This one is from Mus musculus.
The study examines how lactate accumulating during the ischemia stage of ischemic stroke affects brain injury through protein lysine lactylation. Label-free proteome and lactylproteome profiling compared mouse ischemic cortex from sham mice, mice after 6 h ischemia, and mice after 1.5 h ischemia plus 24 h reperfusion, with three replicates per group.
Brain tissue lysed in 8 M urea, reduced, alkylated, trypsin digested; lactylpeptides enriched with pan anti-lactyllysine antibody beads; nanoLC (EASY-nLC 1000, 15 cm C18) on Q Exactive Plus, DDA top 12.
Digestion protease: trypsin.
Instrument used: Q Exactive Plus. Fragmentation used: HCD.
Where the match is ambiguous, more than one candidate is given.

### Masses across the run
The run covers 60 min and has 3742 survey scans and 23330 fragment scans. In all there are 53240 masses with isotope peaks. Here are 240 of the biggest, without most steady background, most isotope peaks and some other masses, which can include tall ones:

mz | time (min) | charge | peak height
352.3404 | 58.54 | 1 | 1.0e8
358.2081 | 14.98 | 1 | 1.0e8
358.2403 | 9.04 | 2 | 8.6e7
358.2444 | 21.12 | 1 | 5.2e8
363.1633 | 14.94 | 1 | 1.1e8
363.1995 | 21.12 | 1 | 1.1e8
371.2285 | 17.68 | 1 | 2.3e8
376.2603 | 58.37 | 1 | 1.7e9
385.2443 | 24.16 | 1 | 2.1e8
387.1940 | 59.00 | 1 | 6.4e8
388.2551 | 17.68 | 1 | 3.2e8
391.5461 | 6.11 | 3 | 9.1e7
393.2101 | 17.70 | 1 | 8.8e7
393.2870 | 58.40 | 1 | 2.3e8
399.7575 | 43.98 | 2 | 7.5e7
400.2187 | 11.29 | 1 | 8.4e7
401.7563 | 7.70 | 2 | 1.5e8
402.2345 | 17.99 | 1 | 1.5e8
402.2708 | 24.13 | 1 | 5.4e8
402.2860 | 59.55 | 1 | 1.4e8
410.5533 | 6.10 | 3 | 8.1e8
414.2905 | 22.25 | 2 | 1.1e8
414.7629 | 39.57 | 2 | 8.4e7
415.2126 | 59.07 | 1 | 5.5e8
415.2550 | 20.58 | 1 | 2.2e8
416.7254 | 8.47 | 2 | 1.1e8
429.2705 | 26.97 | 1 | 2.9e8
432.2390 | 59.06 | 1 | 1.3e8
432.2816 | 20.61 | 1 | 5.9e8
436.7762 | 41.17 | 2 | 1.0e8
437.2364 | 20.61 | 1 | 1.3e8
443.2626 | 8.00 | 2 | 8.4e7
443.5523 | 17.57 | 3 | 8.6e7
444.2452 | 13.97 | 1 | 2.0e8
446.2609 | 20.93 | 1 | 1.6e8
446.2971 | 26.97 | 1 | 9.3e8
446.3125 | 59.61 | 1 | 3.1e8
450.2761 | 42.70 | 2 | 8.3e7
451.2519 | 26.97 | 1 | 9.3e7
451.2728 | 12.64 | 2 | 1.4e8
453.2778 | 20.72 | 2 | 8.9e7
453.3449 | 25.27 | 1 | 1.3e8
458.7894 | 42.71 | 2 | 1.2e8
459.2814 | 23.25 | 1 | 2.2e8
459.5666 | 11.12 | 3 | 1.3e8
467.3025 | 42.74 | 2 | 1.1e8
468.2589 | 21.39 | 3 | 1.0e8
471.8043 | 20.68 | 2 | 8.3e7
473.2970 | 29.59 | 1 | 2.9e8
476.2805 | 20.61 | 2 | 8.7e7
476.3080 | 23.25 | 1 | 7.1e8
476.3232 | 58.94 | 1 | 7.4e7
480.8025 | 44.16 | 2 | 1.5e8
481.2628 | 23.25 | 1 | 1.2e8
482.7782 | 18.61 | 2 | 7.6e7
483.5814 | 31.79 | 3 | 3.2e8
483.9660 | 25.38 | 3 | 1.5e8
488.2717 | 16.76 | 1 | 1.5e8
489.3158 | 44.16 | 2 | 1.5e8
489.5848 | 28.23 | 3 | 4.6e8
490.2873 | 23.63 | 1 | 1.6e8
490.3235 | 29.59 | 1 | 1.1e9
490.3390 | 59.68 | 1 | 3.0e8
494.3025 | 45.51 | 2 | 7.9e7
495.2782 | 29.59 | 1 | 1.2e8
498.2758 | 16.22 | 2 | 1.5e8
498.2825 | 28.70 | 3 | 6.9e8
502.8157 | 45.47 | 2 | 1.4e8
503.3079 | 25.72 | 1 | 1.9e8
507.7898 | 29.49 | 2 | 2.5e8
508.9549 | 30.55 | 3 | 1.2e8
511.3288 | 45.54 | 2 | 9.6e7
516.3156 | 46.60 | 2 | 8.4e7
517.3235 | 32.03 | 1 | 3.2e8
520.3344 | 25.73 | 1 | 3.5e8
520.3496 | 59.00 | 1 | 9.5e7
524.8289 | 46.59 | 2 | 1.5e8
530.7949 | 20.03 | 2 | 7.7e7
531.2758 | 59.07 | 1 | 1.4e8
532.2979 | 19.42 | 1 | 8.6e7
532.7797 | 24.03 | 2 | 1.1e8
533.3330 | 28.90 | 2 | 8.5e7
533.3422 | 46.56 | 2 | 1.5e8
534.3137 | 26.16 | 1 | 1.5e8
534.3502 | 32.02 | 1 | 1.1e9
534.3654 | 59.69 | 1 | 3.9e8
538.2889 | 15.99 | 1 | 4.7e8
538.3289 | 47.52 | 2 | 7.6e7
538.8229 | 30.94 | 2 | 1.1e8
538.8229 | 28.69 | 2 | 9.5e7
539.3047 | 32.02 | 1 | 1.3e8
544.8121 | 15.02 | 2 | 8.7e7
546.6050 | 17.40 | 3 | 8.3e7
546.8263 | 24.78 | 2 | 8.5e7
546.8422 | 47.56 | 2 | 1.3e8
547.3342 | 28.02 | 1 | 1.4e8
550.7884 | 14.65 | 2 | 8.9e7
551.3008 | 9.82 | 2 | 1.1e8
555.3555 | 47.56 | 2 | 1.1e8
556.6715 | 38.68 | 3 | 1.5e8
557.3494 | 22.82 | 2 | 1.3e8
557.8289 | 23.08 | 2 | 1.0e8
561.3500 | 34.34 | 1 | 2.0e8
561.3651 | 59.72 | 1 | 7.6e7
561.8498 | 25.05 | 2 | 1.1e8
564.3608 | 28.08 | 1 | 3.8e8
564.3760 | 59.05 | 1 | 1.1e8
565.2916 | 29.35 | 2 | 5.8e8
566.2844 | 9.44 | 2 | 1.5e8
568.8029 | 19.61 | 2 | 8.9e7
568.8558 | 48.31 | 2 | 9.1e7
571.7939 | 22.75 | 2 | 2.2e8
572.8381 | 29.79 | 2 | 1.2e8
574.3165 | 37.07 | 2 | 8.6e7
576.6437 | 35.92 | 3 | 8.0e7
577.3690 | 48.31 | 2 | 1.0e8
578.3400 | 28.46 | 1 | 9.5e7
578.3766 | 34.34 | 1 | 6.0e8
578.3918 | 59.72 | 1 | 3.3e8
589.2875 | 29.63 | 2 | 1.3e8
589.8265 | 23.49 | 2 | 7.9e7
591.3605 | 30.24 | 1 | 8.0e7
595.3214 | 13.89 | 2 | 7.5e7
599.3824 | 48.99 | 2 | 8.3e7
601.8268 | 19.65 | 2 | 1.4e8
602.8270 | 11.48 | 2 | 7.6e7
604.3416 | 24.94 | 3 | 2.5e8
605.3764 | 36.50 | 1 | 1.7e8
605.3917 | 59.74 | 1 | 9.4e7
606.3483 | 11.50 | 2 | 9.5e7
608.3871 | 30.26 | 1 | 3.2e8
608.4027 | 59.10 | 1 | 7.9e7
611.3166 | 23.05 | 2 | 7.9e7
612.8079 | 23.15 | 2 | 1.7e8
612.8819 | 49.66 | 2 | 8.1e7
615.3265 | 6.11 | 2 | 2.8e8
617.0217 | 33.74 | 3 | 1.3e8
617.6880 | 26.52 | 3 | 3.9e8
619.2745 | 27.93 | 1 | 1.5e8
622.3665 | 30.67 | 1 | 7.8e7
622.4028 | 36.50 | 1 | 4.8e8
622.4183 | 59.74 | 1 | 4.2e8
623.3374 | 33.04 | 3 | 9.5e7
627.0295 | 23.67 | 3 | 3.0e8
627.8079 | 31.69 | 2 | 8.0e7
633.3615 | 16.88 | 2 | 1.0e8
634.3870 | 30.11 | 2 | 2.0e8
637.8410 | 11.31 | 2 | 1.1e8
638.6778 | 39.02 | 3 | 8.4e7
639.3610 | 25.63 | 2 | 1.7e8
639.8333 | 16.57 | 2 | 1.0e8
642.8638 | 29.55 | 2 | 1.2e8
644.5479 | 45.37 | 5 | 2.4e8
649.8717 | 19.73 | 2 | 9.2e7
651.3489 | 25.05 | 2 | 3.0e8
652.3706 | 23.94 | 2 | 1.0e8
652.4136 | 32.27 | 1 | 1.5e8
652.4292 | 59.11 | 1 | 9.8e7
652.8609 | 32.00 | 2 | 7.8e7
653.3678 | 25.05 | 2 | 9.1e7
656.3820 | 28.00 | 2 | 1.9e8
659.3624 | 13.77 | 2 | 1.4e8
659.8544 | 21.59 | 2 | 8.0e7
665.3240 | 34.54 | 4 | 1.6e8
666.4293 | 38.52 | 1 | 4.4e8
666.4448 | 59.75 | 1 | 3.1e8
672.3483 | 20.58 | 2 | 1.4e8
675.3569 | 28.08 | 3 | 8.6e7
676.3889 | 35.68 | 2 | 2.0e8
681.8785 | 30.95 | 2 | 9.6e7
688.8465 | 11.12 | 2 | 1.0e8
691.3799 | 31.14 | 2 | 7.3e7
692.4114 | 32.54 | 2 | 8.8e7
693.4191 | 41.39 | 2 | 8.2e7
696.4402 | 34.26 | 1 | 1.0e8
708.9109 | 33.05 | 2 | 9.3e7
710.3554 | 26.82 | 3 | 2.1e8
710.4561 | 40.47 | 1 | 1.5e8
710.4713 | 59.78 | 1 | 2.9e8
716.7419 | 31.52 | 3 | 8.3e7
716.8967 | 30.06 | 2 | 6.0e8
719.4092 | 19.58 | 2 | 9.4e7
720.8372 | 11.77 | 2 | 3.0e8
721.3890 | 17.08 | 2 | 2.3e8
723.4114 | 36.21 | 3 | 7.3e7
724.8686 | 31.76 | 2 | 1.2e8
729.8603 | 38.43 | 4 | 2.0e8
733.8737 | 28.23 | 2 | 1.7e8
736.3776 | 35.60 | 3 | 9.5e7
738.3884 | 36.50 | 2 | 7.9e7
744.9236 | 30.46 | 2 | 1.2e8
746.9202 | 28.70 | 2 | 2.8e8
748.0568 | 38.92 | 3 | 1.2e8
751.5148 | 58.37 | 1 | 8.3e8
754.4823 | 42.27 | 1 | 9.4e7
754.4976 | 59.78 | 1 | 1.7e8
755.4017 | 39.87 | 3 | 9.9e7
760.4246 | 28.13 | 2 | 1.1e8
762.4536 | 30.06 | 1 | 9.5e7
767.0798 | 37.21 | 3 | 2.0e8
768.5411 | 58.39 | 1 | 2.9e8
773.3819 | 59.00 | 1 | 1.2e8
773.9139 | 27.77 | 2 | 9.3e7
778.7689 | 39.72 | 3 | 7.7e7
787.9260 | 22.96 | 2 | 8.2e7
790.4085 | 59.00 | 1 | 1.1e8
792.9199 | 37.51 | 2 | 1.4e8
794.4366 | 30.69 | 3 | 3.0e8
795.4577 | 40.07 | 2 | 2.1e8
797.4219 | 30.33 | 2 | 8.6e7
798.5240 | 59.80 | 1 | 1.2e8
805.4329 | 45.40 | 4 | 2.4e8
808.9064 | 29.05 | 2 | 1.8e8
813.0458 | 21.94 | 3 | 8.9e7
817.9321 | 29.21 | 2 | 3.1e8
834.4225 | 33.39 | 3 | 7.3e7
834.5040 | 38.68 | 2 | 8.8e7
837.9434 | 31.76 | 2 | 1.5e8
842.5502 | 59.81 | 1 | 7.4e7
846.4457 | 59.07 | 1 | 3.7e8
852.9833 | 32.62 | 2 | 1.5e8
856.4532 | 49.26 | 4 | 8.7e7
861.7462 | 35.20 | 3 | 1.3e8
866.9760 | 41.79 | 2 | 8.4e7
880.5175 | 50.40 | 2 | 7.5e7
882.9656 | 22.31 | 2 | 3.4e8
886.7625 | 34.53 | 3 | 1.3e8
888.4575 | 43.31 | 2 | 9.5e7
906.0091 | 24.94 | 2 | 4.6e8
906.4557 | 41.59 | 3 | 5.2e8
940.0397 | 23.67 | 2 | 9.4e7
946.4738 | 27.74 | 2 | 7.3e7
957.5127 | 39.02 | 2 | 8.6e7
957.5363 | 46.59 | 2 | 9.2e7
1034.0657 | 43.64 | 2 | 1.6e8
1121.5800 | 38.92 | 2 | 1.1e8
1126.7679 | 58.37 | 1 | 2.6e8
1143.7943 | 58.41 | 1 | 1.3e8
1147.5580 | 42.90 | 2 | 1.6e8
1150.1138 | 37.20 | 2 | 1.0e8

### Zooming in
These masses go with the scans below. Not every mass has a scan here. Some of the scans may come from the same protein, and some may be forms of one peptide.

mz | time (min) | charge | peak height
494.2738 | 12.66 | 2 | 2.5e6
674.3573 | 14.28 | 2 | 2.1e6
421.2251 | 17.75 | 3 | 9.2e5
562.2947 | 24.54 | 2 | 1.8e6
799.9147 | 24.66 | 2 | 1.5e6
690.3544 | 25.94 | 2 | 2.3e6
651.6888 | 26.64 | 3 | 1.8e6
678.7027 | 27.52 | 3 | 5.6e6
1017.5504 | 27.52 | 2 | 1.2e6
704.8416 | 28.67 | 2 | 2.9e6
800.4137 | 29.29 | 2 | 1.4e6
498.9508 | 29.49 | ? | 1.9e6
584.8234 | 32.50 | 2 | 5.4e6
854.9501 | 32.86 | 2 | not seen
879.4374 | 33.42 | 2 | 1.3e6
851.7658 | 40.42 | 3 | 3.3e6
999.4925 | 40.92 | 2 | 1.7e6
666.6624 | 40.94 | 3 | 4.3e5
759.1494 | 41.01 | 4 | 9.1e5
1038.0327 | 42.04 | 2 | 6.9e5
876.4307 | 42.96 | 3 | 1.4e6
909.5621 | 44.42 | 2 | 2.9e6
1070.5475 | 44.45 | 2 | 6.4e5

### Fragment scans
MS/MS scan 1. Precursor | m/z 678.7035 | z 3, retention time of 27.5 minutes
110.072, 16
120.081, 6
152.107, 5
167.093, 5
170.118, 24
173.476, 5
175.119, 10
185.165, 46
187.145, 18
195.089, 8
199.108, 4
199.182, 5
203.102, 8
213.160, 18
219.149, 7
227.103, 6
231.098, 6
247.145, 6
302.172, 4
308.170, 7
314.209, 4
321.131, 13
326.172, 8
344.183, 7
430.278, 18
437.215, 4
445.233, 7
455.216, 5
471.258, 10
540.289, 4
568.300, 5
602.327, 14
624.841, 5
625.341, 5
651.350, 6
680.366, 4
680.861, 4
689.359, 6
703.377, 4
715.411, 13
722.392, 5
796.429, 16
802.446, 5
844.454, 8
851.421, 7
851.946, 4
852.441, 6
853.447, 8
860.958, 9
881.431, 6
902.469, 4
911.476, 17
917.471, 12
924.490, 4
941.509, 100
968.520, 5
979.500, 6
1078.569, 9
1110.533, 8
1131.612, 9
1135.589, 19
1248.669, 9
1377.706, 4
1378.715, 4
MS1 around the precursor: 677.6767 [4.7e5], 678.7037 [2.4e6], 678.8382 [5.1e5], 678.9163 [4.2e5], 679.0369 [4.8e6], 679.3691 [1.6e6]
Matched peaks: {"110.072": "Imm-H", "167.093": "internal GH-CO", "175.119": "y1", "185.165": "a2", "195.089": "internal GH", "199.108": "internal PE-CO", "203.102": "internal TE-CO", "213.160": "b2", "227.103": "internal PE", "231.098": "internal TE", "308.170": "internal LGH", "314.209": "b3", "326.172": "internal EK[+86.0368]-H2O", "344.183": "internal EK[+86.0368]", "430.278": "y4", "437.215": "internal ELGH", "445.233": "internal TEK[+86.0368]", "471.258": "y9 2+", "568.300": "y11 2+", "602.327": "y6", "624.841": "y12 2+", "625.341": "y12 2+ isotope", "689.359": "y13 2+", "715.411": "y7", "796.429": "y14 2+", "844.454": "y8", "851.946": "y15-H2O 2+", "852.441": "y15-NH3 2+", "860.958": "y15 2+", "902.469": "y16-H2O 2+", "911.476": "y16 2+", "924.490": "y9-NH3", "941.509": "y9", "1078.569": "y10", "1135.589": "y11", "1248.669": "y12", "1377.706": "y13", "1378.715": "y13 isotope"}
Candidate peptides:
- VLTEK[+86.0368]ELGHPEIGDAIAR (90%)
From: Farnesyl pyrophosphate synthase (Fdps, Q920E5)

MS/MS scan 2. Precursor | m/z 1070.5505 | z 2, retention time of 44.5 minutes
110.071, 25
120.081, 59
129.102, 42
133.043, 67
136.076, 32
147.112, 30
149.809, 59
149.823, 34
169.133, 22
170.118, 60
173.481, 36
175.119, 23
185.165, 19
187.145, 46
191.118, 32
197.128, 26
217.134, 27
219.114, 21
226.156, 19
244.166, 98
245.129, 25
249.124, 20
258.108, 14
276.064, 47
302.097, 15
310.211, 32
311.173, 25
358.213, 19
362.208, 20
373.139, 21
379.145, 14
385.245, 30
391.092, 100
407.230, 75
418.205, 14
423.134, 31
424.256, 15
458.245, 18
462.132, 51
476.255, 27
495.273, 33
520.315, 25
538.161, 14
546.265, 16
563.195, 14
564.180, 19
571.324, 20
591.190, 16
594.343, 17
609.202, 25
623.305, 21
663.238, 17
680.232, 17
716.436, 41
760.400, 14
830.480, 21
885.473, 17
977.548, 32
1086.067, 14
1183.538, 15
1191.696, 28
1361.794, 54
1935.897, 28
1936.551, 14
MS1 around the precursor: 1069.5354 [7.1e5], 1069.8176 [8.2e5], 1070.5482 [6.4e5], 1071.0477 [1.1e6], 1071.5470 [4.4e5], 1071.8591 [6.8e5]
Matched peaks: {"120.081": "Imm-F", "129.102": "y1-H2O", "133.043": "Imm-C(cam)", "136.076": "Imm-Y", "147.112": "y1", "191.118": "a2", "219.114": "b2", "226.156": "y2-H2O", "244.166": "y2", "302.097": "internal DDA", "310.211": "internal PVL", "311.173": "internal NPV", "379.145": "b3", "385.245": "internal GLK[+86.0368]", "391.092": "internal C[+57.0215]DD", "407.230": "y3", "423.134": "internal FC[+57.0215]D", "424.256": "internal NPVL", "458.245": "internal FNPV", "462.132": "internal C[+57.0215]DDA", "476.255": "internal K[+86.0368]FN", "520.315": "y4", "538.161": "internal FC[+57.0215]DD", "591.190": "b5-H2O", "609.202": "b5", "680.232": "b6", "716.436": "y6", "830.480": "y7", "977.548": "y8", "1361.794": "y11"}
Candidate peptides:
- AFC[+57.0215]DDAVGLK[+86.0368]FNPVLYPK (90%)
From: Rap1 GTPase-activating protein 2 (Rap1gap2, Q5SVL6)

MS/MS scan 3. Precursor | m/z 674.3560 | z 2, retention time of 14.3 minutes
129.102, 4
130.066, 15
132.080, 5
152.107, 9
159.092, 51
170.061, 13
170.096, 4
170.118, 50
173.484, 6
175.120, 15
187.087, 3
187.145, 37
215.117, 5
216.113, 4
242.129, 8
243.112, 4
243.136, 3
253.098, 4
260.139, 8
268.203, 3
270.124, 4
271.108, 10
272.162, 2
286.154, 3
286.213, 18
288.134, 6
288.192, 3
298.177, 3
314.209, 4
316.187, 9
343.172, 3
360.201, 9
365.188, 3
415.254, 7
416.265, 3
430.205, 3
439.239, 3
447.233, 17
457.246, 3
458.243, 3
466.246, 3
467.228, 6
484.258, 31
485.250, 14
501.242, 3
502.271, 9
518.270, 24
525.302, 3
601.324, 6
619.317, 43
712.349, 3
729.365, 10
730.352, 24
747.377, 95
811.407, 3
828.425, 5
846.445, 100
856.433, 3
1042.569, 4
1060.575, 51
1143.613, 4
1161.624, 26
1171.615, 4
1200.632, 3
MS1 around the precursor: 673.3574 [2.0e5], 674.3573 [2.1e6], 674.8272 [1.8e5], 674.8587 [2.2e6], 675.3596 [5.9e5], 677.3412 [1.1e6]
Matched peaks: {"159.092": "Imm-W", "175.120": "y1", "260.139": "a2", "270.124": "b2-H2O", "286.154": "y2-NH3", "286.213": "internal K[+86.0368]V-CO", "288.134": "b2", "288.192": "internal TK[+86.0368]-CO", "298.177": "internal TK[+86.0368]-H2O", "314.209": "internal K[+86.0368]V", "316.187": "internal TK[+86.0368]", "343.172": "y3-NH3", "360.201": "y3", "365.188": "y7-H2O 2+", "415.254": "internal TK[+86.0368]V", "430.205": "y4-NH3", "447.233": "y4", "484.258": "b3-H2O", "501.242": "y5-NH3", "502.271": "b3", "518.270": "y5", "619.317": "y6", "729.365": "y7-H2O", "730.352": "y7-NH3", "747.377": "y7", "828.425": "y8-H2O", "846.445": "y8", "1042.569": "y9-H2O", "1060.575": "y9", "1143.613": "y10-H2O", "1161.624": "y10"}
Candidate peptides:
- WTK[+86.0368]VQTASGQR (90%)
From: Neurocan core protein (Ncan, P55066)

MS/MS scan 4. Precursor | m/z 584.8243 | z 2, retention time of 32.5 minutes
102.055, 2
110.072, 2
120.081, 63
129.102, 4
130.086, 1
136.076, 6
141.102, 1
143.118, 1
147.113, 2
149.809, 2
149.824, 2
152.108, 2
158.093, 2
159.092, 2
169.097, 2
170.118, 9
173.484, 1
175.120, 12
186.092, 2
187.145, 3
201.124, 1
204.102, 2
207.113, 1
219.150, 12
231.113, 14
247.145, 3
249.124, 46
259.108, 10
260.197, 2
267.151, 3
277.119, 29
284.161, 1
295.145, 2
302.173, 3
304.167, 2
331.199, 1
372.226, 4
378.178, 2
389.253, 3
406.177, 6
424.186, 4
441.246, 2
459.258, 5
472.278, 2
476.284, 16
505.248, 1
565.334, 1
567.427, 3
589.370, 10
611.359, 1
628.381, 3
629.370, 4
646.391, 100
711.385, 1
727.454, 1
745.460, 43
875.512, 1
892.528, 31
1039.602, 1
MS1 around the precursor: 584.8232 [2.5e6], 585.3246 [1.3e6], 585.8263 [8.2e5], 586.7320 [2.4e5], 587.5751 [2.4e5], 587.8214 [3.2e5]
Matched peaks: {"102.055": "a1", "120.081": "Imm-F", "158.093": "y1-NH3", "175.120": "y1", "201.124": "internal LS", "219.150": "internal FV-CO", "247.145": "internal FV", "249.124": "a2", "259.108": "b2-H2O", "267.151": "internal FF-CO", "277.119": "b2", "284.161": "internal SK[+86.0368]-H2O", "295.145": "internal FF", "302.173": "internal SK[+86.0368]", "304.167": "internal FVG", "372.226": "y2-NH3", "389.253": "y2", "406.177": "b3-H2O", "424.186": "b3", "459.258": "y3-NH3", "472.278": "internal GLSK[+86.0368]", "476.284": "y3", "505.248": "b4-H2O", "589.370": "y4", "628.381": "y5-H2O", "629.370": "y5-NH3", "646.391": "y5", "727.454": "y6-H2O", "745.460": "y6", "892.528": "y7", "1039.602": "y8"}
Candidate peptides:
- EFFVGLSK[+86.0368]R (90%)
From: N(G),N(G)-dimethylarginine dimethylaminohydrolase 1 (Ddah1, Q9CWS0)

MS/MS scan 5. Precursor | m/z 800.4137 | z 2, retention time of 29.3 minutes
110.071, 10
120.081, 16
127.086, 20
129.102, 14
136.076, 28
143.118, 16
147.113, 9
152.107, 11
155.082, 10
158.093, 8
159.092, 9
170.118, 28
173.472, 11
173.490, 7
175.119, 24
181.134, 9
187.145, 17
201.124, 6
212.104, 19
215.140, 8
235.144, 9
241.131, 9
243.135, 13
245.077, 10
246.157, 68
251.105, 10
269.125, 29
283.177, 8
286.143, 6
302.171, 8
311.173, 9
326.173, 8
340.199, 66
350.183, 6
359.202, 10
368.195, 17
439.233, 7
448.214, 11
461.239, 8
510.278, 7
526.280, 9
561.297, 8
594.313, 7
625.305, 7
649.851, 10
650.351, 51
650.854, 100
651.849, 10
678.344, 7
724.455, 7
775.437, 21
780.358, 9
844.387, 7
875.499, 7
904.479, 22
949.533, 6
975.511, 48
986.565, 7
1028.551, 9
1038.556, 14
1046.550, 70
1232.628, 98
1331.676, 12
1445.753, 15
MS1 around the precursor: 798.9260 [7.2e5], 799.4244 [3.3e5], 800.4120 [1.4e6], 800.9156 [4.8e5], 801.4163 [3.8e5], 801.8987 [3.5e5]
Matched peaks: {"127.086": "a2", "155.082": "b2", "158.093": "y1-NH3", "159.092": "Imm-W", "175.119": "y1", "201.124": "internal IS", "212.104": "b3", "241.131": "a4", "246.157": "y2", "269.125": "b4", "311.173": "internal PGGV", "340.199": "a5", "350.183": "b5-H2O", "368.195": "b5", "448.214": "y4", "561.297": "y5", "625.305": "b7", "678.344": "b8-H2O", "775.437": "y6", "904.479": "y7", "975.511": "y8", "1028.551": "y9-H2O", "1046.550": "y9", "1232.628": "y10", "1331.676": "y11", "1445.753": "y13"}
Candidate peptides:
- GPGGVWAAEK[+86.0368]ISDAR (90%)
From: Serum amyloid A-2 protein (Saa2, P05367)

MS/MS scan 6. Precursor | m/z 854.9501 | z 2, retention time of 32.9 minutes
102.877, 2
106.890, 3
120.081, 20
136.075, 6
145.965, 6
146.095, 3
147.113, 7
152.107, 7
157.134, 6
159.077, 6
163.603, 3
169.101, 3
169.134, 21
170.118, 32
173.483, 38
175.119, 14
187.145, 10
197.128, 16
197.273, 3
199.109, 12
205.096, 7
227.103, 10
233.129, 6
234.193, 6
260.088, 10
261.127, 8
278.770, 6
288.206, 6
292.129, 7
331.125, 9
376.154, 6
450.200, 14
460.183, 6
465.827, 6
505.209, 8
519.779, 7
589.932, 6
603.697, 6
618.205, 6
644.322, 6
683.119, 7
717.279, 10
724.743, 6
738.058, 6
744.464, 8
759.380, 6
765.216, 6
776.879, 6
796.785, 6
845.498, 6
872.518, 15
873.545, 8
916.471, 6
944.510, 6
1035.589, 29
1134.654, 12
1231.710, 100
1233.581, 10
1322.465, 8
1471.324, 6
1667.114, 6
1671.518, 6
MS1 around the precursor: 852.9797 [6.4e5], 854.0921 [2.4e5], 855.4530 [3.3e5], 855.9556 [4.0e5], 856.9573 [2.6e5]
Matched peaks: {"120.081": "Imm-F", "136.075": "Imm-Y", "159.077": "b2", "175.119": "y1", "260.088": "internal SDG", "288.206": "y2", "331.125": "b4", "460.183": "b5-H2O", "744.464": "y5", "759.380": "b13-NH3 2+", "872.518": "y6", "1035.589": "y7", "1134.654": "y8", "1231.710": "y9"}
Candidate peptides:
- ASDGFPVYQEK[+86.0368]IIR (90%)
From: Ankyrin repeat and MYND domain-containing protein 2 (Ankmy2, Q3TPE9)

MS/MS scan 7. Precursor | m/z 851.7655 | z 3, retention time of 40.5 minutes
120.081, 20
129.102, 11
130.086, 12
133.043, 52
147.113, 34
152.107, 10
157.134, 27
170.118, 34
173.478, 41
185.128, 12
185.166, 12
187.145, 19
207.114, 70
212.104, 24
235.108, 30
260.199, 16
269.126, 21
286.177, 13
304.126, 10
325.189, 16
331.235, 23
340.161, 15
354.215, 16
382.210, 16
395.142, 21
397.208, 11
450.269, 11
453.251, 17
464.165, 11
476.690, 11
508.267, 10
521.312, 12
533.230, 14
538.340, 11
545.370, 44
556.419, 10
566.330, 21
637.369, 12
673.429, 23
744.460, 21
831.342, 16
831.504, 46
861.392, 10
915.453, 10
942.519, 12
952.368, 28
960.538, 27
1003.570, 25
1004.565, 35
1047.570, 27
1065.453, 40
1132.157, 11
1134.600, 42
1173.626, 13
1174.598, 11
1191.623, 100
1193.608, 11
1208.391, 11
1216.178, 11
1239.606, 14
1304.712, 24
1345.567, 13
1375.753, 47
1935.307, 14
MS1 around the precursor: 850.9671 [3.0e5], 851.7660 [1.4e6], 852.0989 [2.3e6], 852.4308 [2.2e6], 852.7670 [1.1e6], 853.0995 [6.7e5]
Matched peaks: {"120.081": "Imm-F", "129.102": "y1-H2O", "130.086": "y1-NH3", "133.043": "Imm-C(cam)", "147.113": "y1", "157.134": "internal IA-CO", "185.128": "internal IA", "207.114": "a2", "212.104": "internal PN", "235.108": "b2", "260.199": "y2", "269.126": "internal GPN", "286.177": "internal K[+86.0368]A", "325.189": "internal PNL", "331.235": "y3", "340.161": "internal AGPN", "382.210": "internal GPNL", "395.142": "b3", "464.165": "b4-H2O", "545.370": "y4", "673.429": "y5", "744.460": "y6", "831.504": "y7", "942.519": "y8-H2O", "952.368": "b9", "960.538": "y8", "1047.570": "y9", "1065.453": "b10", "1134.600": "y10", "1173.626": "y11-H2O", "1174.598": "y11-NH3", "1191.623": "y11", "1304.712": "y12", "1375.753": "y13"}
Candidate peptides:
- SFC[+57.0215]SMAGPNLIAIGSSESAQK[+86.0368]ALK (90%)
From: N(G),N(G)-dimethylarginine dimethylaminohydrolase 1 (Ddah1, Q9CWS0)

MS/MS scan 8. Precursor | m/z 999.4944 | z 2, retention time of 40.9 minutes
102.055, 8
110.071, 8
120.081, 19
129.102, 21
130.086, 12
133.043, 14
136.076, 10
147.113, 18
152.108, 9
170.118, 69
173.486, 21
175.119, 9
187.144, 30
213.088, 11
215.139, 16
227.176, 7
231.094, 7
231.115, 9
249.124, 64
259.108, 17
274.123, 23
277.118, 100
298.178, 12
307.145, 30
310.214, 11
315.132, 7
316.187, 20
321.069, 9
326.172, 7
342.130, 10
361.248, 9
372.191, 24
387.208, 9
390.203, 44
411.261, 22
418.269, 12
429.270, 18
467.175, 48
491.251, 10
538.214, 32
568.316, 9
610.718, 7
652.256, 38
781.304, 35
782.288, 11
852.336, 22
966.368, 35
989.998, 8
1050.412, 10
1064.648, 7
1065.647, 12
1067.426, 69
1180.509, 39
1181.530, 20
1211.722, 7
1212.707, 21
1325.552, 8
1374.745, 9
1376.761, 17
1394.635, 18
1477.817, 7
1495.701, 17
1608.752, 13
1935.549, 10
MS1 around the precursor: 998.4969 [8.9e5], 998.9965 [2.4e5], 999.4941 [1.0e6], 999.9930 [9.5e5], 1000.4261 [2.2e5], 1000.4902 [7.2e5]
Matched peaks: {"102.055": "a1", "120.081": "Imm-F", "129.102": "y1-H2O", "130.086": "y1-NH3", "133.043": "Imm-C(cam)", "147.113": "y1", "187.144": "internal LT-CO", "215.139": "internal LT", "227.176": "internal LL", "249.124": "a2", "259.108": "b2-H2O", "277.118": "b2", "298.178": "internal TK[+86.0368]-H2O", "307.145": "y2", "315.132": "internal NAE", "316.187": "internal TK[+86.0368]", "321.069": "internal C[+57.0215]C[+57.0215]", "372.191": "b3-H2O", "390.203": "b3", "411.261": "internal LTK[+86.0368]-H2O", "429.270": "internal LTK[+86.0368]", "467.175": "y3", "538.214": "y4", "652.256": "y5", "781.304": "y6", "852.336": "y7", "1067.426": "y9", "1180.509": "y10", "1394.635": "y11", "1495.701": "y12"}
Candidate peptides:
- EFLLTK[+86.0368]LTNAENAC[+57.0215]C[+57.0215]K (90%)
From: Rap1 GTPase-activating protein 2 (Rap1gap2, Q5SVL6)

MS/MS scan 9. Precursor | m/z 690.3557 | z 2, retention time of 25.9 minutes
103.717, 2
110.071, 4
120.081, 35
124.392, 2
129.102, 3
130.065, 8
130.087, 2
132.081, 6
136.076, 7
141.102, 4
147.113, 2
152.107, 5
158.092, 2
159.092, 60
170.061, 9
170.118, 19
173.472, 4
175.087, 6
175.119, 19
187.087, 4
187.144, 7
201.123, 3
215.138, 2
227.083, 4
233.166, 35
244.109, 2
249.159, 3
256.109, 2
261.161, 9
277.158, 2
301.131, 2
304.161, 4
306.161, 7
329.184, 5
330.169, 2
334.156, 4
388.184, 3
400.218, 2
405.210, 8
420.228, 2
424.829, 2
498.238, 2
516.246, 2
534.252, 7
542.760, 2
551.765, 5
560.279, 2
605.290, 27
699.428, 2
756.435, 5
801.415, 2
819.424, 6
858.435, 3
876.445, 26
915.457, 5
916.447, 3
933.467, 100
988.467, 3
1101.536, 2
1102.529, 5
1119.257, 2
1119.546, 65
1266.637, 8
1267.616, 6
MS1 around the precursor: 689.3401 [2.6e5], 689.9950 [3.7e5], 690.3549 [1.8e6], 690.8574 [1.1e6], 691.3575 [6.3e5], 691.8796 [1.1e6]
Matched peaks: {"120.081": "Imm-F", "158.092": "y1-NH3", "159.092": "Imm-W", "175.119": "y1", "233.166": "a2", "244.109": "internal WG", "261.161": "b2", "301.131": "internal WGG", "304.161": "y2", "306.161": "internal FW-CO", "329.184": "internal GGK[+86.0368]", "334.156": "internal FW", "388.184": "y3-NH3", "400.218": "internal GGK[+86.0368]A", "405.210": "y3", "516.246": "y4-H2O", "534.252": "y4", "551.765": "y9-NH3 2+", "560.279": "y9 2+", "605.290": "y5", "801.415": "y6-H2O", "819.424": "y6", "858.435": "y7-H2O", "876.445": "y7", "915.457": "y8-H2O", "916.447": "y8-NH3", "933.467": "y8", "1101.536": "y9-H2O", "1102.529": "y9-NH3", "1119.546": "y9"}
Candidate peptides:
- IFWGGK[+86.0368]AETER (90%)
From: Voltage-gated potassium channel subunit beta-2 (Kcnab2, P62482)

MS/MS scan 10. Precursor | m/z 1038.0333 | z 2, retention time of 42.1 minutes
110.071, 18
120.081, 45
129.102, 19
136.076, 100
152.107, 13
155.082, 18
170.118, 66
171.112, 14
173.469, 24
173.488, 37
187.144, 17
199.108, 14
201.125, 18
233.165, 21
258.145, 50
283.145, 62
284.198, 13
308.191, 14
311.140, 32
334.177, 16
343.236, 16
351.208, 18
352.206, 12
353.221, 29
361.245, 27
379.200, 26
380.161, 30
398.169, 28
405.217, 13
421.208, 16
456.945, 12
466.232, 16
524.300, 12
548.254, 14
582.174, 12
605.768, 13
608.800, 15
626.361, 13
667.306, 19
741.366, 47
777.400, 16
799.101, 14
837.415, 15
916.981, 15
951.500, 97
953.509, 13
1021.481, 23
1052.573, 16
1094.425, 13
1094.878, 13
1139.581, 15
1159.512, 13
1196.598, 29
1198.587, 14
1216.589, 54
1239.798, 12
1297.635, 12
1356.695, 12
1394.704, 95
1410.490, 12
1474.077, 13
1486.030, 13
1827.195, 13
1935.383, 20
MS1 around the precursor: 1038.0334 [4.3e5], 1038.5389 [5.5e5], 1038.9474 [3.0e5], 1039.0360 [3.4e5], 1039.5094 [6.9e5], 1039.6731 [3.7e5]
Matched peaks: {"120.081": "Imm-F", "129.102": "y1-H2O", "136.076": "Imm-Y", "171.112": "internal LG", "199.108": "internal PT", "201.125": "internal SL", "258.145": "internal SLG", "283.145": "a2", "284.198": "internal LGL", "311.140": "b2", "343.236": "y2-H2O", "361.245": "y2", "380.161": "b3-H2O", "398.169": "b3", "405.217": "internal FSLG", "667.306": "y4-NH3", "741.366": "y5", "837.415": "y6-NH3", "951.500": "y7", "1139.581": "y9", "1196.598": "y10", "1297.635": "y11", "1394.704": "y12"}
Candidate peptides:
- YFSLGLPTGSTPLGC[+57.0215]YK[+86.0368]K (85%)
- YFSLGLPTGSTPLGC[+57.0215]YKK[+86.0368] (5%)
From: Glucosamine-6-phosphate deaminase 2 (Gnpda2, Q9CRC9)

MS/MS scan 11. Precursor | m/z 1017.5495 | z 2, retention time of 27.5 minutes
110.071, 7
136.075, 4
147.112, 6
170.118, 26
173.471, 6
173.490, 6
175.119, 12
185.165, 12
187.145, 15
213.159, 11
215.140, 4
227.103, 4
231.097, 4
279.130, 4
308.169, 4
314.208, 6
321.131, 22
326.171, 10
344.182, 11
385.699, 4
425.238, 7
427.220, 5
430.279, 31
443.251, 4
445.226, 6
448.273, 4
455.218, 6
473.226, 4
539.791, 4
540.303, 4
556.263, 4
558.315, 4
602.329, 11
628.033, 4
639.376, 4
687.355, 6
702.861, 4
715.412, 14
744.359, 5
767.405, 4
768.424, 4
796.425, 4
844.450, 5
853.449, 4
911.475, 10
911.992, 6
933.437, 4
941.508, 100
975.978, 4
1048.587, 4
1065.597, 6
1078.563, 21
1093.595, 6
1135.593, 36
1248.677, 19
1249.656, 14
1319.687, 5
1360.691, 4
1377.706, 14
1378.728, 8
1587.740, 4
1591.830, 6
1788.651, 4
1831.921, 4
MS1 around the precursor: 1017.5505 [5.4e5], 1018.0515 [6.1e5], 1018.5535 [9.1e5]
Same neutral mass as scan 1, in a different charge state and at about the same time. The peaks in common include that scan's y8, y9, y10, y11, y12, y13, y14 2+ and y16 2+.
Matched peaks: {"110.071": "Imm-H", "175.119": "y1", "185.165": "a2", "187.145": "internal LT-CO", "213.159": "b2", "215.140": "internal LT", "227.103": "internal PE", "231.097": "internal TE", "314.208": "b3", "326.171": "internal EK[+86.0368]-H2O", "344.182": "internal EK[+86.0368]", "425.238": "b4-H2O", "430.279": "y4", "443.251": "b4", "455.218": "internal EK[+86.0368]E-H2O", "473.226": "internal EK[+86.0368]E", "539.791": "y10 2+", "558.315": "internal LTEK[+86.0368]", "602.329": "y6", "639.376": "b5-H2O", "715.412": "y7", "768.424": "b6-H2O", "796.425": "y14 2+", "844.450": "y8", "911.475": "y16 2+", "941.508": "y9", "1065.597": "a9", "1078.563": "y10", "1093.595": "b9", "1135.593": "y11", "1248.677": "y12", "1319.687": "b11", "1360.691": "y13-NH3", "1377.706": "y13", "1591.830": "y14"}
Candidate peptides:
- VLTEK[+86.0368]ELGHPEIGDAIAR (90%)
From: Farnesyl pyrophosphate synthase (Fdps, Q920E5)

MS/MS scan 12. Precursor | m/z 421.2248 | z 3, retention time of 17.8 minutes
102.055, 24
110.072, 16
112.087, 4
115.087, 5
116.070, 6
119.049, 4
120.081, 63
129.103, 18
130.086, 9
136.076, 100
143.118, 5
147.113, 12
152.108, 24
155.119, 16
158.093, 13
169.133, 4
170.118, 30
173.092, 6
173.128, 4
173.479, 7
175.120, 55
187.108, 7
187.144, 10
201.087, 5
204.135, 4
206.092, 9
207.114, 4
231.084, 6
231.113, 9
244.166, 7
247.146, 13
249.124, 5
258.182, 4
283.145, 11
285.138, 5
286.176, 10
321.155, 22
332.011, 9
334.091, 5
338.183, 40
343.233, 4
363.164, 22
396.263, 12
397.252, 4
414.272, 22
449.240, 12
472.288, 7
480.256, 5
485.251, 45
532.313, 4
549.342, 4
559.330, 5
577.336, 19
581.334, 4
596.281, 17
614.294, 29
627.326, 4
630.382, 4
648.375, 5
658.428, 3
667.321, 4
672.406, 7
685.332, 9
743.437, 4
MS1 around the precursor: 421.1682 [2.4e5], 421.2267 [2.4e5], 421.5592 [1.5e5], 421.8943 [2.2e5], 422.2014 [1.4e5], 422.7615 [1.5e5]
Matched peaks: {"102.055": "Imm-E", "112.087": "Imm-R-NH3", "120.081": "Imm-F", "136.076": "Imm-Y", "158.093": "y1-NH3", "173.092": "internal AE-CO", "175.120": "y1", "201.087": "internal AE", "258.182": "internal K[+86.0368]A-CO", "286.176": "internal K[+86.0368]A", "321.155": "y2-NH3", "338.183": "y2", "343.233": "b2", "396.263": "b3-H2O", "414.272": "b3", "449.240": "internal K[+86.0368]AY", "485.251": "y3", "549.342": "a4", "559.330": "b4-H2O", "577.336": "b4", "596.281": "y4-H2O", "614.294": "y4", "648.375": "b5", "667.321": "y5-H2O", "685.332": "y5"}
Candidate peptides:
- KK[+86.0368]AYAEFYR (65%)
- K[+86.0368]KAYAEFYR (25%)
From: Cytochrome c oxidase subunit 6C (Cox6c, Q9CPQ1)

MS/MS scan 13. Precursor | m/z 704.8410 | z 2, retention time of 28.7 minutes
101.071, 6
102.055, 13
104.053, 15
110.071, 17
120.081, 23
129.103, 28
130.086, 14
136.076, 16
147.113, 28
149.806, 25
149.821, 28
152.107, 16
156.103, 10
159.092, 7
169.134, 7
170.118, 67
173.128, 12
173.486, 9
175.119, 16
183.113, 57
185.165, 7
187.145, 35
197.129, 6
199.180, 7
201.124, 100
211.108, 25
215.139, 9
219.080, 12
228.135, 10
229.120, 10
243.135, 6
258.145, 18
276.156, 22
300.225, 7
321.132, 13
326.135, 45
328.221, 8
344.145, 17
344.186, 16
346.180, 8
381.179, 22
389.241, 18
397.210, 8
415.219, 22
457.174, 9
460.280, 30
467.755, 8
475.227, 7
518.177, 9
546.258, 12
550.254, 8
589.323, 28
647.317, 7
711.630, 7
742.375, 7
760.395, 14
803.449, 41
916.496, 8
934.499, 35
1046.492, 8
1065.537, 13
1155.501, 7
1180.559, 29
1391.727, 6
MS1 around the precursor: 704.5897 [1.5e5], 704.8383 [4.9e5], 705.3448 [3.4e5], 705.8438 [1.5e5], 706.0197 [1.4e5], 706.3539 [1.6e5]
Matched peaks: {"102.055": "a1", "104.053": "Imm-M", "129.103": "y1-H2O", "130.086": "y1-NH3", "147.113": "y1", "201.124": "a2", "211.108": "b2-H2O", "215.139": "internal LE-CO", "229.120": "b2", "243.135": "internal LE", "258.145": "y2-H2O", "276.156": "y2", "326.135": "b3-H2O", "344.145": "b3", "344.186": "internal K[+86.0368]E", "346.180": "internal MK[+86.0368]", "389.241": "y3", "397.210": "internal K[+86.0368]EA-H2O", "415.219": "internal K[+86.0368]EA", "457.174": "b4-H2O", "460.280": "y4", "467.755": "y7 2+", "475.227": "internal MK[+86.0368]E", "546.258": "internal MK[+86.0368]EA", "589.323": "y5", "803.449": "y6", "916.496": "y7-H2O", "934.499": "y7", "1065.537": "y8", "1180.559": "y9"}
Candidate peptides:
- EVDMMK[+86.0368]EALEK (90%)
From: N(G),N(G)-dimethylarginine dimethylaminohydrolase 1 (Ddah1, Q9CWS0)

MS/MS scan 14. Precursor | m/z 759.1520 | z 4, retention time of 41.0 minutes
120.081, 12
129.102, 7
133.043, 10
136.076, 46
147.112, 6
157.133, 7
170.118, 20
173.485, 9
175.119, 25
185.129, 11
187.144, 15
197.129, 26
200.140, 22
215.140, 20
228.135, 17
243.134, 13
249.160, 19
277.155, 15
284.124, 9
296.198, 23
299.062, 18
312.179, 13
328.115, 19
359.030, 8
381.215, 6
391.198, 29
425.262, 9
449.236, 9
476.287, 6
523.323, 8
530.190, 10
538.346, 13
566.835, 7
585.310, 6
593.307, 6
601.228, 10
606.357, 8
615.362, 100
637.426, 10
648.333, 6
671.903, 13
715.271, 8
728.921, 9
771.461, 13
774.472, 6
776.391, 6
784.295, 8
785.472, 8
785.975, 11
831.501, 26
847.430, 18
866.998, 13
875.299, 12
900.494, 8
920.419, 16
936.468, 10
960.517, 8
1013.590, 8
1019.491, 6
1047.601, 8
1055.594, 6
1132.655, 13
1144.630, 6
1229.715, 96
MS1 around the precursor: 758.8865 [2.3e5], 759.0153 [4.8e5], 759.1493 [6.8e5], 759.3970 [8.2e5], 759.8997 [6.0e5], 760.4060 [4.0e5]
Matched peaks: {"133.043": "Imm-C(cam)", "136.076": "Imm-Y", "175.119": "y1", "187.144": "a2", "197.129": "b2-H2O", "200.140": "internal LN-CO", "215.140": "b2", "228.135": "internal LN", "249.160": "internal IY-CO", "277.155": "internal IY", "296.198": "b3-H2O", "312.179": "y2", "328.115": "internal PDD", "391.198": "internal YLN", "425.262": "y3", "523.323": "y8 2+", "530.190": "internal PDDMA", "538.346": "y4", "566.835": "y9 2+", "593.307": "internal PSK[+86.0368]GH", "601.228": "internal PDDMAA", "606.357": "y10-H2O 2+", "615.362": "y10 2+", "671.903": "y11 2+", "728.921": "y12 2+", "774.472": "y6", "785.472": "y13 2+", "785.975": "y13 2+ isotope", "831.501": "y7", "866.998": "y14 2+", "1132.655": "y9", "1229.715": "y10"}
Candidate peptides:
- LTVPDDMAANC[+57.0215]IYLNIPSK[+86.0368]GHVLLHR (90%)
From: N(G),N(G)-dimethylarginine dimethylaminohydrolase 1 (Ddah1, Q9CWS0)

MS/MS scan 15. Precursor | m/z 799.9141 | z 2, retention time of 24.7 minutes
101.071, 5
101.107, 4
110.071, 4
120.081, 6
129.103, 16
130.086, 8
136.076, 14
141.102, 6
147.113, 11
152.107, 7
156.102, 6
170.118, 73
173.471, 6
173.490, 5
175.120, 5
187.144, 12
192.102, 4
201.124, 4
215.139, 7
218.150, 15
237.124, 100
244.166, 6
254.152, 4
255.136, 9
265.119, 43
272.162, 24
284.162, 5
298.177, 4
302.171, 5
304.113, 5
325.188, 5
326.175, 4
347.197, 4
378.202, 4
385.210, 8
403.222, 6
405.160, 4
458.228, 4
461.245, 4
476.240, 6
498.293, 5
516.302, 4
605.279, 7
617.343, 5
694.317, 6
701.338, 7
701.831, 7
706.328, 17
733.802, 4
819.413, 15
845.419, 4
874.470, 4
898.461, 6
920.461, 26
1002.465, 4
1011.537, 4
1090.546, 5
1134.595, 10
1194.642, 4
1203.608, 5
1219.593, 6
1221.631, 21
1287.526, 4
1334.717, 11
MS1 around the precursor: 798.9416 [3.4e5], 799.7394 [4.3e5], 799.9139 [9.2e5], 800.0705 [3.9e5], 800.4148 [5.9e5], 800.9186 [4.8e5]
Matched peaks: {"101.107": "Imm-K", "129.103": "y1-H2O", "130.086": "y1-NH3", "136.076": "Imm-Y", "147.113": "y1", "187.144": "internal TL-CO", "201.124": "y2-NH3", "215.139": "internal TL", "218.150": "y2", "237.124": "a2", "265.119": "b2", "284.162": "internal SK[+86.0368]-H2O", "302.171": "internal SK[+86.0368]", "347.197": "y3", "378.202": "b3", "385.210": "internal SK[+86.0368]T-H2O", "403.222": "internal SK[+86.0368]T", "458.228": "y4-H2O", "476.240": "y4", "516.302": "internal LSK[+86.0368]T", "605.279": "y5", "706.328": "y6", "819.413": "y7", "920.461": "y8", "1134.595": "y9", "1203.608": "y10-H2O", "1221.631": "y10", "1334.717": "y11"}
Candidate peptides:
- TYLSK[+86.0368]TLTEEEAK (90%)
From: Protein furry homolog (Fry, E9Q8I9)

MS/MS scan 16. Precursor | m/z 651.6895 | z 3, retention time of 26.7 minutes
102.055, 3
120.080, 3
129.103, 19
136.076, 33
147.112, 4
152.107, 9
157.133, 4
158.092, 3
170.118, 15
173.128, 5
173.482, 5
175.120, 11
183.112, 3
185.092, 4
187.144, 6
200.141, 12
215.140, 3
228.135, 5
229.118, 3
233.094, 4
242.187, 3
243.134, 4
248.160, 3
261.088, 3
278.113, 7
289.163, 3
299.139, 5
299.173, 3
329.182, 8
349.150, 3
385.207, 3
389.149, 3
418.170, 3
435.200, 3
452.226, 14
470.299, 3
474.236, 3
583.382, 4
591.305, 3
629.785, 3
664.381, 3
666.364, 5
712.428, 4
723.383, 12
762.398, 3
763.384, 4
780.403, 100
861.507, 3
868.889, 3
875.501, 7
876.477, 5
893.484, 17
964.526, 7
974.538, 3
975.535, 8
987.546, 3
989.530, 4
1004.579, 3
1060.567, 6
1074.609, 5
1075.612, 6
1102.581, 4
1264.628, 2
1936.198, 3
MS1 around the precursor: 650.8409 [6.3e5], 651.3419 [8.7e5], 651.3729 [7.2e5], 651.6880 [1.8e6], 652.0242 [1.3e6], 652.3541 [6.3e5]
Matched peaks: {"102.055": "Imm-E", "136.076": "Imm-Y", "158.092": "y1-NH3", "175.120": "y1", "215.140": "internal LE-CO", "228.135": "internal LGG", "229.118": "internal EV", "242.187": "b2", "243.134": "internal LE", "278.113": "internal YN", "289.163": "y2", "299.173": "internal NAL", "329.182": "internal GGK[+86.0368]", "349.150": "internal YNA", "435.200": "y3-NH3", "452.226": "y3", "470.299": "b4", "583.382": "b5", "666.364": "y4", "712.428": "b6", "723.383": "y5", "763.384": "y6-NH3", "780.403": "y6", "893.484": "y7", "964.526": "y8", "989.530": "b8", "1060.567": "b9"}
Candidate peptides:
- LKEVLEYNALGGK[+86.0368]YNR (90%)
From: Farnesyl pyrophosphate synthase (Fdps, Q920E5)

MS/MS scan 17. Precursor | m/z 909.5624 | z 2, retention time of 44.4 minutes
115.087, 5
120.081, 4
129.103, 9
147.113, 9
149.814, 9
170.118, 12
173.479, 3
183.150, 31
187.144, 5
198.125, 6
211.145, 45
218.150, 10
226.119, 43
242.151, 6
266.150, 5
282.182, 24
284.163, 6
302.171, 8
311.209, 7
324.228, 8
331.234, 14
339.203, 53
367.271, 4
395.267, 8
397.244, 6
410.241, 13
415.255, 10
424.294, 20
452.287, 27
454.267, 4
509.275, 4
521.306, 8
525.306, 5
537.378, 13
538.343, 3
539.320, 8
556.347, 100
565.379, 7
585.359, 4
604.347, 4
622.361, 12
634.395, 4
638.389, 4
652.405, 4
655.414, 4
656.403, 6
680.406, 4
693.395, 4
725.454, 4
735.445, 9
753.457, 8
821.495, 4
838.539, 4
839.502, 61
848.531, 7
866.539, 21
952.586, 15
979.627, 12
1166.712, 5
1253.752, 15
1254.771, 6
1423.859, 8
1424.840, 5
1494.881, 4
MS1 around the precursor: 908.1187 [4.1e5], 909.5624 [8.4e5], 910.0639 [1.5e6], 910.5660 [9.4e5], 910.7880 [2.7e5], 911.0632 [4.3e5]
Matched peaks: {"129.103": "y1-H2O", "147.113": "y1", "183.150": "a2", "198.125": "internal PQ-CO", "211.145": "b2", "218.150": "y2", "226.119": "internal PQ", "242.151": "internal QI", "266.150": "internal PSV-H2O", "282.182": "internal PLA", "284.163": "internal PSV", "302.171": "internal SK[+86.0368]", "324.228": "b3", "331.234": "y3", "339.203": "internal PQI", "367.271": "a4", "395.267": "b4", "397.244": "internal LPSV", "410.241": "internal PQIA", "415.255": "internal LSK[+86.0368]", "424.294": "a5", "452.287": "b5", "509.275": "internal PSVPQ", "537.378": "a6", "539.320": "y5-NH3", "556.347": "y5", "565.379": "b6", "622.361": "internal PSVPQI", "634.395": "b7-H2O", "638.389": "y6-NH3", "652.405": "b7", "655.414": "y6", "735.445": "b14-H2O 2+", "821.495": "y8-H2O", "838.539": "a8", "839.502": "y8", "848.531": "b8-H2O", "866.539": "b8", "952.586": "y9", "979.627": "b9", "1166.712": "y10", "1253.752": "y11", "1423.859": "y13", "1494.881": "y14"}
Candidate peptides:
- IPLAGLSK[+86.0368]LPSVPQIAK (90%)
From: Rap1 GTPase-activating protein 2 (Rap1gap2, Q5SVL6)

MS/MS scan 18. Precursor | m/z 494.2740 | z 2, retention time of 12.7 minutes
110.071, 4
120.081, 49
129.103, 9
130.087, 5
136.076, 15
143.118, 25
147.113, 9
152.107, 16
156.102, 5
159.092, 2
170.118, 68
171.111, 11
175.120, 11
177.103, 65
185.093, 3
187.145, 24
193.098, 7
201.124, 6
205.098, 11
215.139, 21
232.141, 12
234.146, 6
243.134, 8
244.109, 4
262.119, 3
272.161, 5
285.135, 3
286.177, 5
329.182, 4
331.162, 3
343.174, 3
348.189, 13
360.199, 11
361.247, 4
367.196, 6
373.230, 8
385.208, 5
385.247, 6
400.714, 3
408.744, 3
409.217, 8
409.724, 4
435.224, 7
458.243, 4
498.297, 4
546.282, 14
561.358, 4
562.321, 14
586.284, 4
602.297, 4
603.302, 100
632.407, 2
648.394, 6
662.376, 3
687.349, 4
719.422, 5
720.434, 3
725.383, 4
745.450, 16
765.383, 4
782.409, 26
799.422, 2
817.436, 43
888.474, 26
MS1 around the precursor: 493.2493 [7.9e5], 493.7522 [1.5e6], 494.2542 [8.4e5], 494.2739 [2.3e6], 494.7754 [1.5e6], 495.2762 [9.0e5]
Matched peaks: {"143.118": "a2", "159.092": "Imm-W", "171.111": "b2", "175.120": "y1", "232.141": "y2", "343.174": "y3-NH3", "360.199": "y3", "385.247": "b3", "400.714": "y6-NH3 2+", "409.217": "y6 2+", "458.243": "internal K[+86.0368]GW", "546.282": "y4", "586.284": "y5-NH3", "603.302": "y5", "817.436": "y6", "888.474": "y7"}
Candidate peptides:
- VAK[+86.0368]GWQGR (90%)
From: Neurocan core protein (Ncan, P55066)

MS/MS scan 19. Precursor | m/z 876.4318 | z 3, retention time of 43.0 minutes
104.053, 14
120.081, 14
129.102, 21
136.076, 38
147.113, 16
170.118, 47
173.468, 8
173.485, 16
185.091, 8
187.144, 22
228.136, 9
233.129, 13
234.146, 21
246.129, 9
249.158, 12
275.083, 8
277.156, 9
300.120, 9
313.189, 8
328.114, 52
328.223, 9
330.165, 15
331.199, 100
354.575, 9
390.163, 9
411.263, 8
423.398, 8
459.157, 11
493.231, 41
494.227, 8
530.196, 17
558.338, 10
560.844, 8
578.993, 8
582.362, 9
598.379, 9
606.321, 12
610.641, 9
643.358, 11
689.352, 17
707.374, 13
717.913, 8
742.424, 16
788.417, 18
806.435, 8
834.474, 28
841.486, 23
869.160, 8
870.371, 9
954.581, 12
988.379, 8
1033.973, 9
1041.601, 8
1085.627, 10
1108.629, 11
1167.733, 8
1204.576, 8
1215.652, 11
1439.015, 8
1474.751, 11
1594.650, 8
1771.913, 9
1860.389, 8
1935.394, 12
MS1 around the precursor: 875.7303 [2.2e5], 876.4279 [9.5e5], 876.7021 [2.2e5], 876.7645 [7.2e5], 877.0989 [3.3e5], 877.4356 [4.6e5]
Matched peaks: {"104.053": "Imm-M", "129.102": "y1-H2O", "136.076": "Imm-Y", "147.113": "y1", "234.146": "y2", "313.189": "y3-H2O", "328.114": "internal PDD", "331.199": "y3", "411.263": "internal LTVP", "459.157": "internal PDDM", "493.231": "b3", "530.196": "internal PDDMA", "606.321": "b4", "689.352": "b5-H2O", "707.374": "b5", "788.417": "b6-H2O", "806.435": "b6", "834.474": "y7"}
Candidate peptides:
- YDK[+86.0368]LTVPDDMAANC[+57.0215]IYLNIPSK (40%)
From: N(G),N(G)-dimethylarginine dimethylaminohydrolase 1 (Ddah1, Q9CWS0), if the peptide is right

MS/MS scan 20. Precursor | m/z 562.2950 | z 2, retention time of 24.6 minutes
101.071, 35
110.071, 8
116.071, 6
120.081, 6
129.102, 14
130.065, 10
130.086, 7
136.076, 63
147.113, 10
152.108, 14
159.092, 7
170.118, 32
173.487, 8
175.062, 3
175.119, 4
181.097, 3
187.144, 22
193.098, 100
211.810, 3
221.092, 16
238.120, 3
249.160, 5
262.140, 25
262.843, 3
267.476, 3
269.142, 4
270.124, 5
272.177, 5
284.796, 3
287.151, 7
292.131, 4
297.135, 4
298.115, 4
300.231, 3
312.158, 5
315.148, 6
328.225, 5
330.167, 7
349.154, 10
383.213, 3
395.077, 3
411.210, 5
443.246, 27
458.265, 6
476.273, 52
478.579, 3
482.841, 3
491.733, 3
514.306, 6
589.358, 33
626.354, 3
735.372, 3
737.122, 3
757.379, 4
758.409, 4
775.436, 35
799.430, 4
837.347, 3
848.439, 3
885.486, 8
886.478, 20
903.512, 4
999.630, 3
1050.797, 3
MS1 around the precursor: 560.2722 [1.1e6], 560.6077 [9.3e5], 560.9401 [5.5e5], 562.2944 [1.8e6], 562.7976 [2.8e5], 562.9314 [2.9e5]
Matched peaks: {"101.071": "Imm-Q", "129.102": "y1-H2O", "130.086": "y1-NH3", "136.076": "Imm-Y", "147.113": "y1", "159.092": "Imm-W", "193.098": "a2", "221.092": "b2", "262.140": "y2", "287.151": "internal QW-CO", "292.131": "internal YQ", "300.231": "internal LK[+86.0368]-CO", "315.148": "internal QW", "328.225": "internal LK[+86.0368]", "330.167": "internal K[+86.0368]D", "349.154": "b3", "443.246": "y6-H2O 2+", "458.265": "y3-H2O", "476.273": "y3", "514.306": "internal WLK[+86.0368]", "589.358": "y4", "758.409": "y5-NH3", "775.436": "y5", "885.486": "y6-H2O", "886.478": "y6-NH3"}
Candidate peptides:
- GYQWLK[+86.0368]DK (90%)
From: Voltage-gated potassium channel subunit beta-2 (Kcnab2, P62482)

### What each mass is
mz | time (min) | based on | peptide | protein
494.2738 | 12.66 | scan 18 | VAK[+86.0368]GWQGR | Ncan
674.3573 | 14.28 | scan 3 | WTK[+86.0368]VQTASGQR | Ncan
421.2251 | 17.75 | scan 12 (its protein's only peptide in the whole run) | KK[+86.0368]AYAEFYR (site uncertain) | Cox6c (rests on one peptide)
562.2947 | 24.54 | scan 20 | GYQWLK[+86.0368]DK | Kcnab2
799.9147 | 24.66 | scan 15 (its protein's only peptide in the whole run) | TYLSK[+86.0368]TLTEEEAK | Fry (rests on one peptide)
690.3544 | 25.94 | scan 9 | IFWGGK[+86.0368]AETER | Kcnab2
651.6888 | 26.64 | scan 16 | LKEVLEYNALGGK[+86.0368]YNR | Fdps
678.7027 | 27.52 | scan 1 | VLTEK[+86.0368]ELGHPEIGDAIAR | Fdps
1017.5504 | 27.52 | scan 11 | VLTEK[+86.0368]ELGHPEIGDAIAR | Fdps
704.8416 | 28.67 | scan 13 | EVDMMK[+86.0368]EALEK | Ddah1
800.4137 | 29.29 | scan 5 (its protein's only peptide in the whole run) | GPGGVWAAEK[+86.0368]ISDAR | Saa2 (rests on one peptide)
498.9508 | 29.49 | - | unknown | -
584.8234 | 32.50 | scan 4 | EFFVGLSK[+86.0368]R | Ddah1
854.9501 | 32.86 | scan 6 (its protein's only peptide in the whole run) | ASDGFPVYQEK[+86.0368]IIR | Ankmy2 (rests on one peptide)
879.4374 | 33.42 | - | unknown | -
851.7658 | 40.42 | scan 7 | SFC[+57.0215]SMAGPNLIAIGSSESAQK[+86.0368]ALK | Ddah1
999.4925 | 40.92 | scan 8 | EFLLTK[+86.0368]LTNAENAC[+57.0215]C[+57.0215]K | Rap1gap2
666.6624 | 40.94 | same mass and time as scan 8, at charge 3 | EFLLTK[+86.0368]LTNAENAC[+57.0215]C[+57.0215]K | Rap1gap2
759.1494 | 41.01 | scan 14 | LTVPDDMAANC[+57.0215]IYLNIPSK[+86.0368]GHVLLHR | Ddah1
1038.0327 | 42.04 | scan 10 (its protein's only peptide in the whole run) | YFSLGLPTGSTPLGC[+57.0215]YK[+86.0368]K (site uncertain) | Gnpda2 (rests on one peptide)
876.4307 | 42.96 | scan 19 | YDK[+86.0368]LTVPDDMAANC[+57.0215]IYLNIPSK (only a guess) | Ddah1, if the peptide is right
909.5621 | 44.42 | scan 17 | IPLAGLSK[+86.0368]LPSVPQIAK | Rap1gap2
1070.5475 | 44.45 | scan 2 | AFC[+57.0215]DDAVGLK[+86.0368]FNPVLYPK | Rap1gap2

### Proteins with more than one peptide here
- Scans 1, 11 and 16: 2 peptides of Farnesyl pyrophosphate synthase (Fdps, Q920E5). These scans cover residues 27-60 of its 353 residues.
- Scans 2, 8 and 17: 3 peptides of Rap1 GTPase-activating protein 2 (Rap1gap2, Q5SVL6). These scans cover residues 190-224 and 411-426 of its 712 residues.
- Scans 3 and 18: 2 peptides of Neurocan core protein (Ncan, P55066). These scans cover residues 77-87 and 102-109 of its 1268 residues.
- Scans 4, 7, 13 and 14: 4 peptides of N(G),N(G)-dimethylarginine dimethylaminohydrolase 1 (Ddah1, Q9CWS0). These scans cover residues 101-111, 137-145, 176-199 and 212-237 of its 285 residues. Scan 19 may belong here too.
- Scans 9 and 20: 2 peptides of Voltage-gated potassium channel subunit beta-2 (Kcnab2, P62482). These scans cover residues 119-129 and 269-276 of its 367 residues.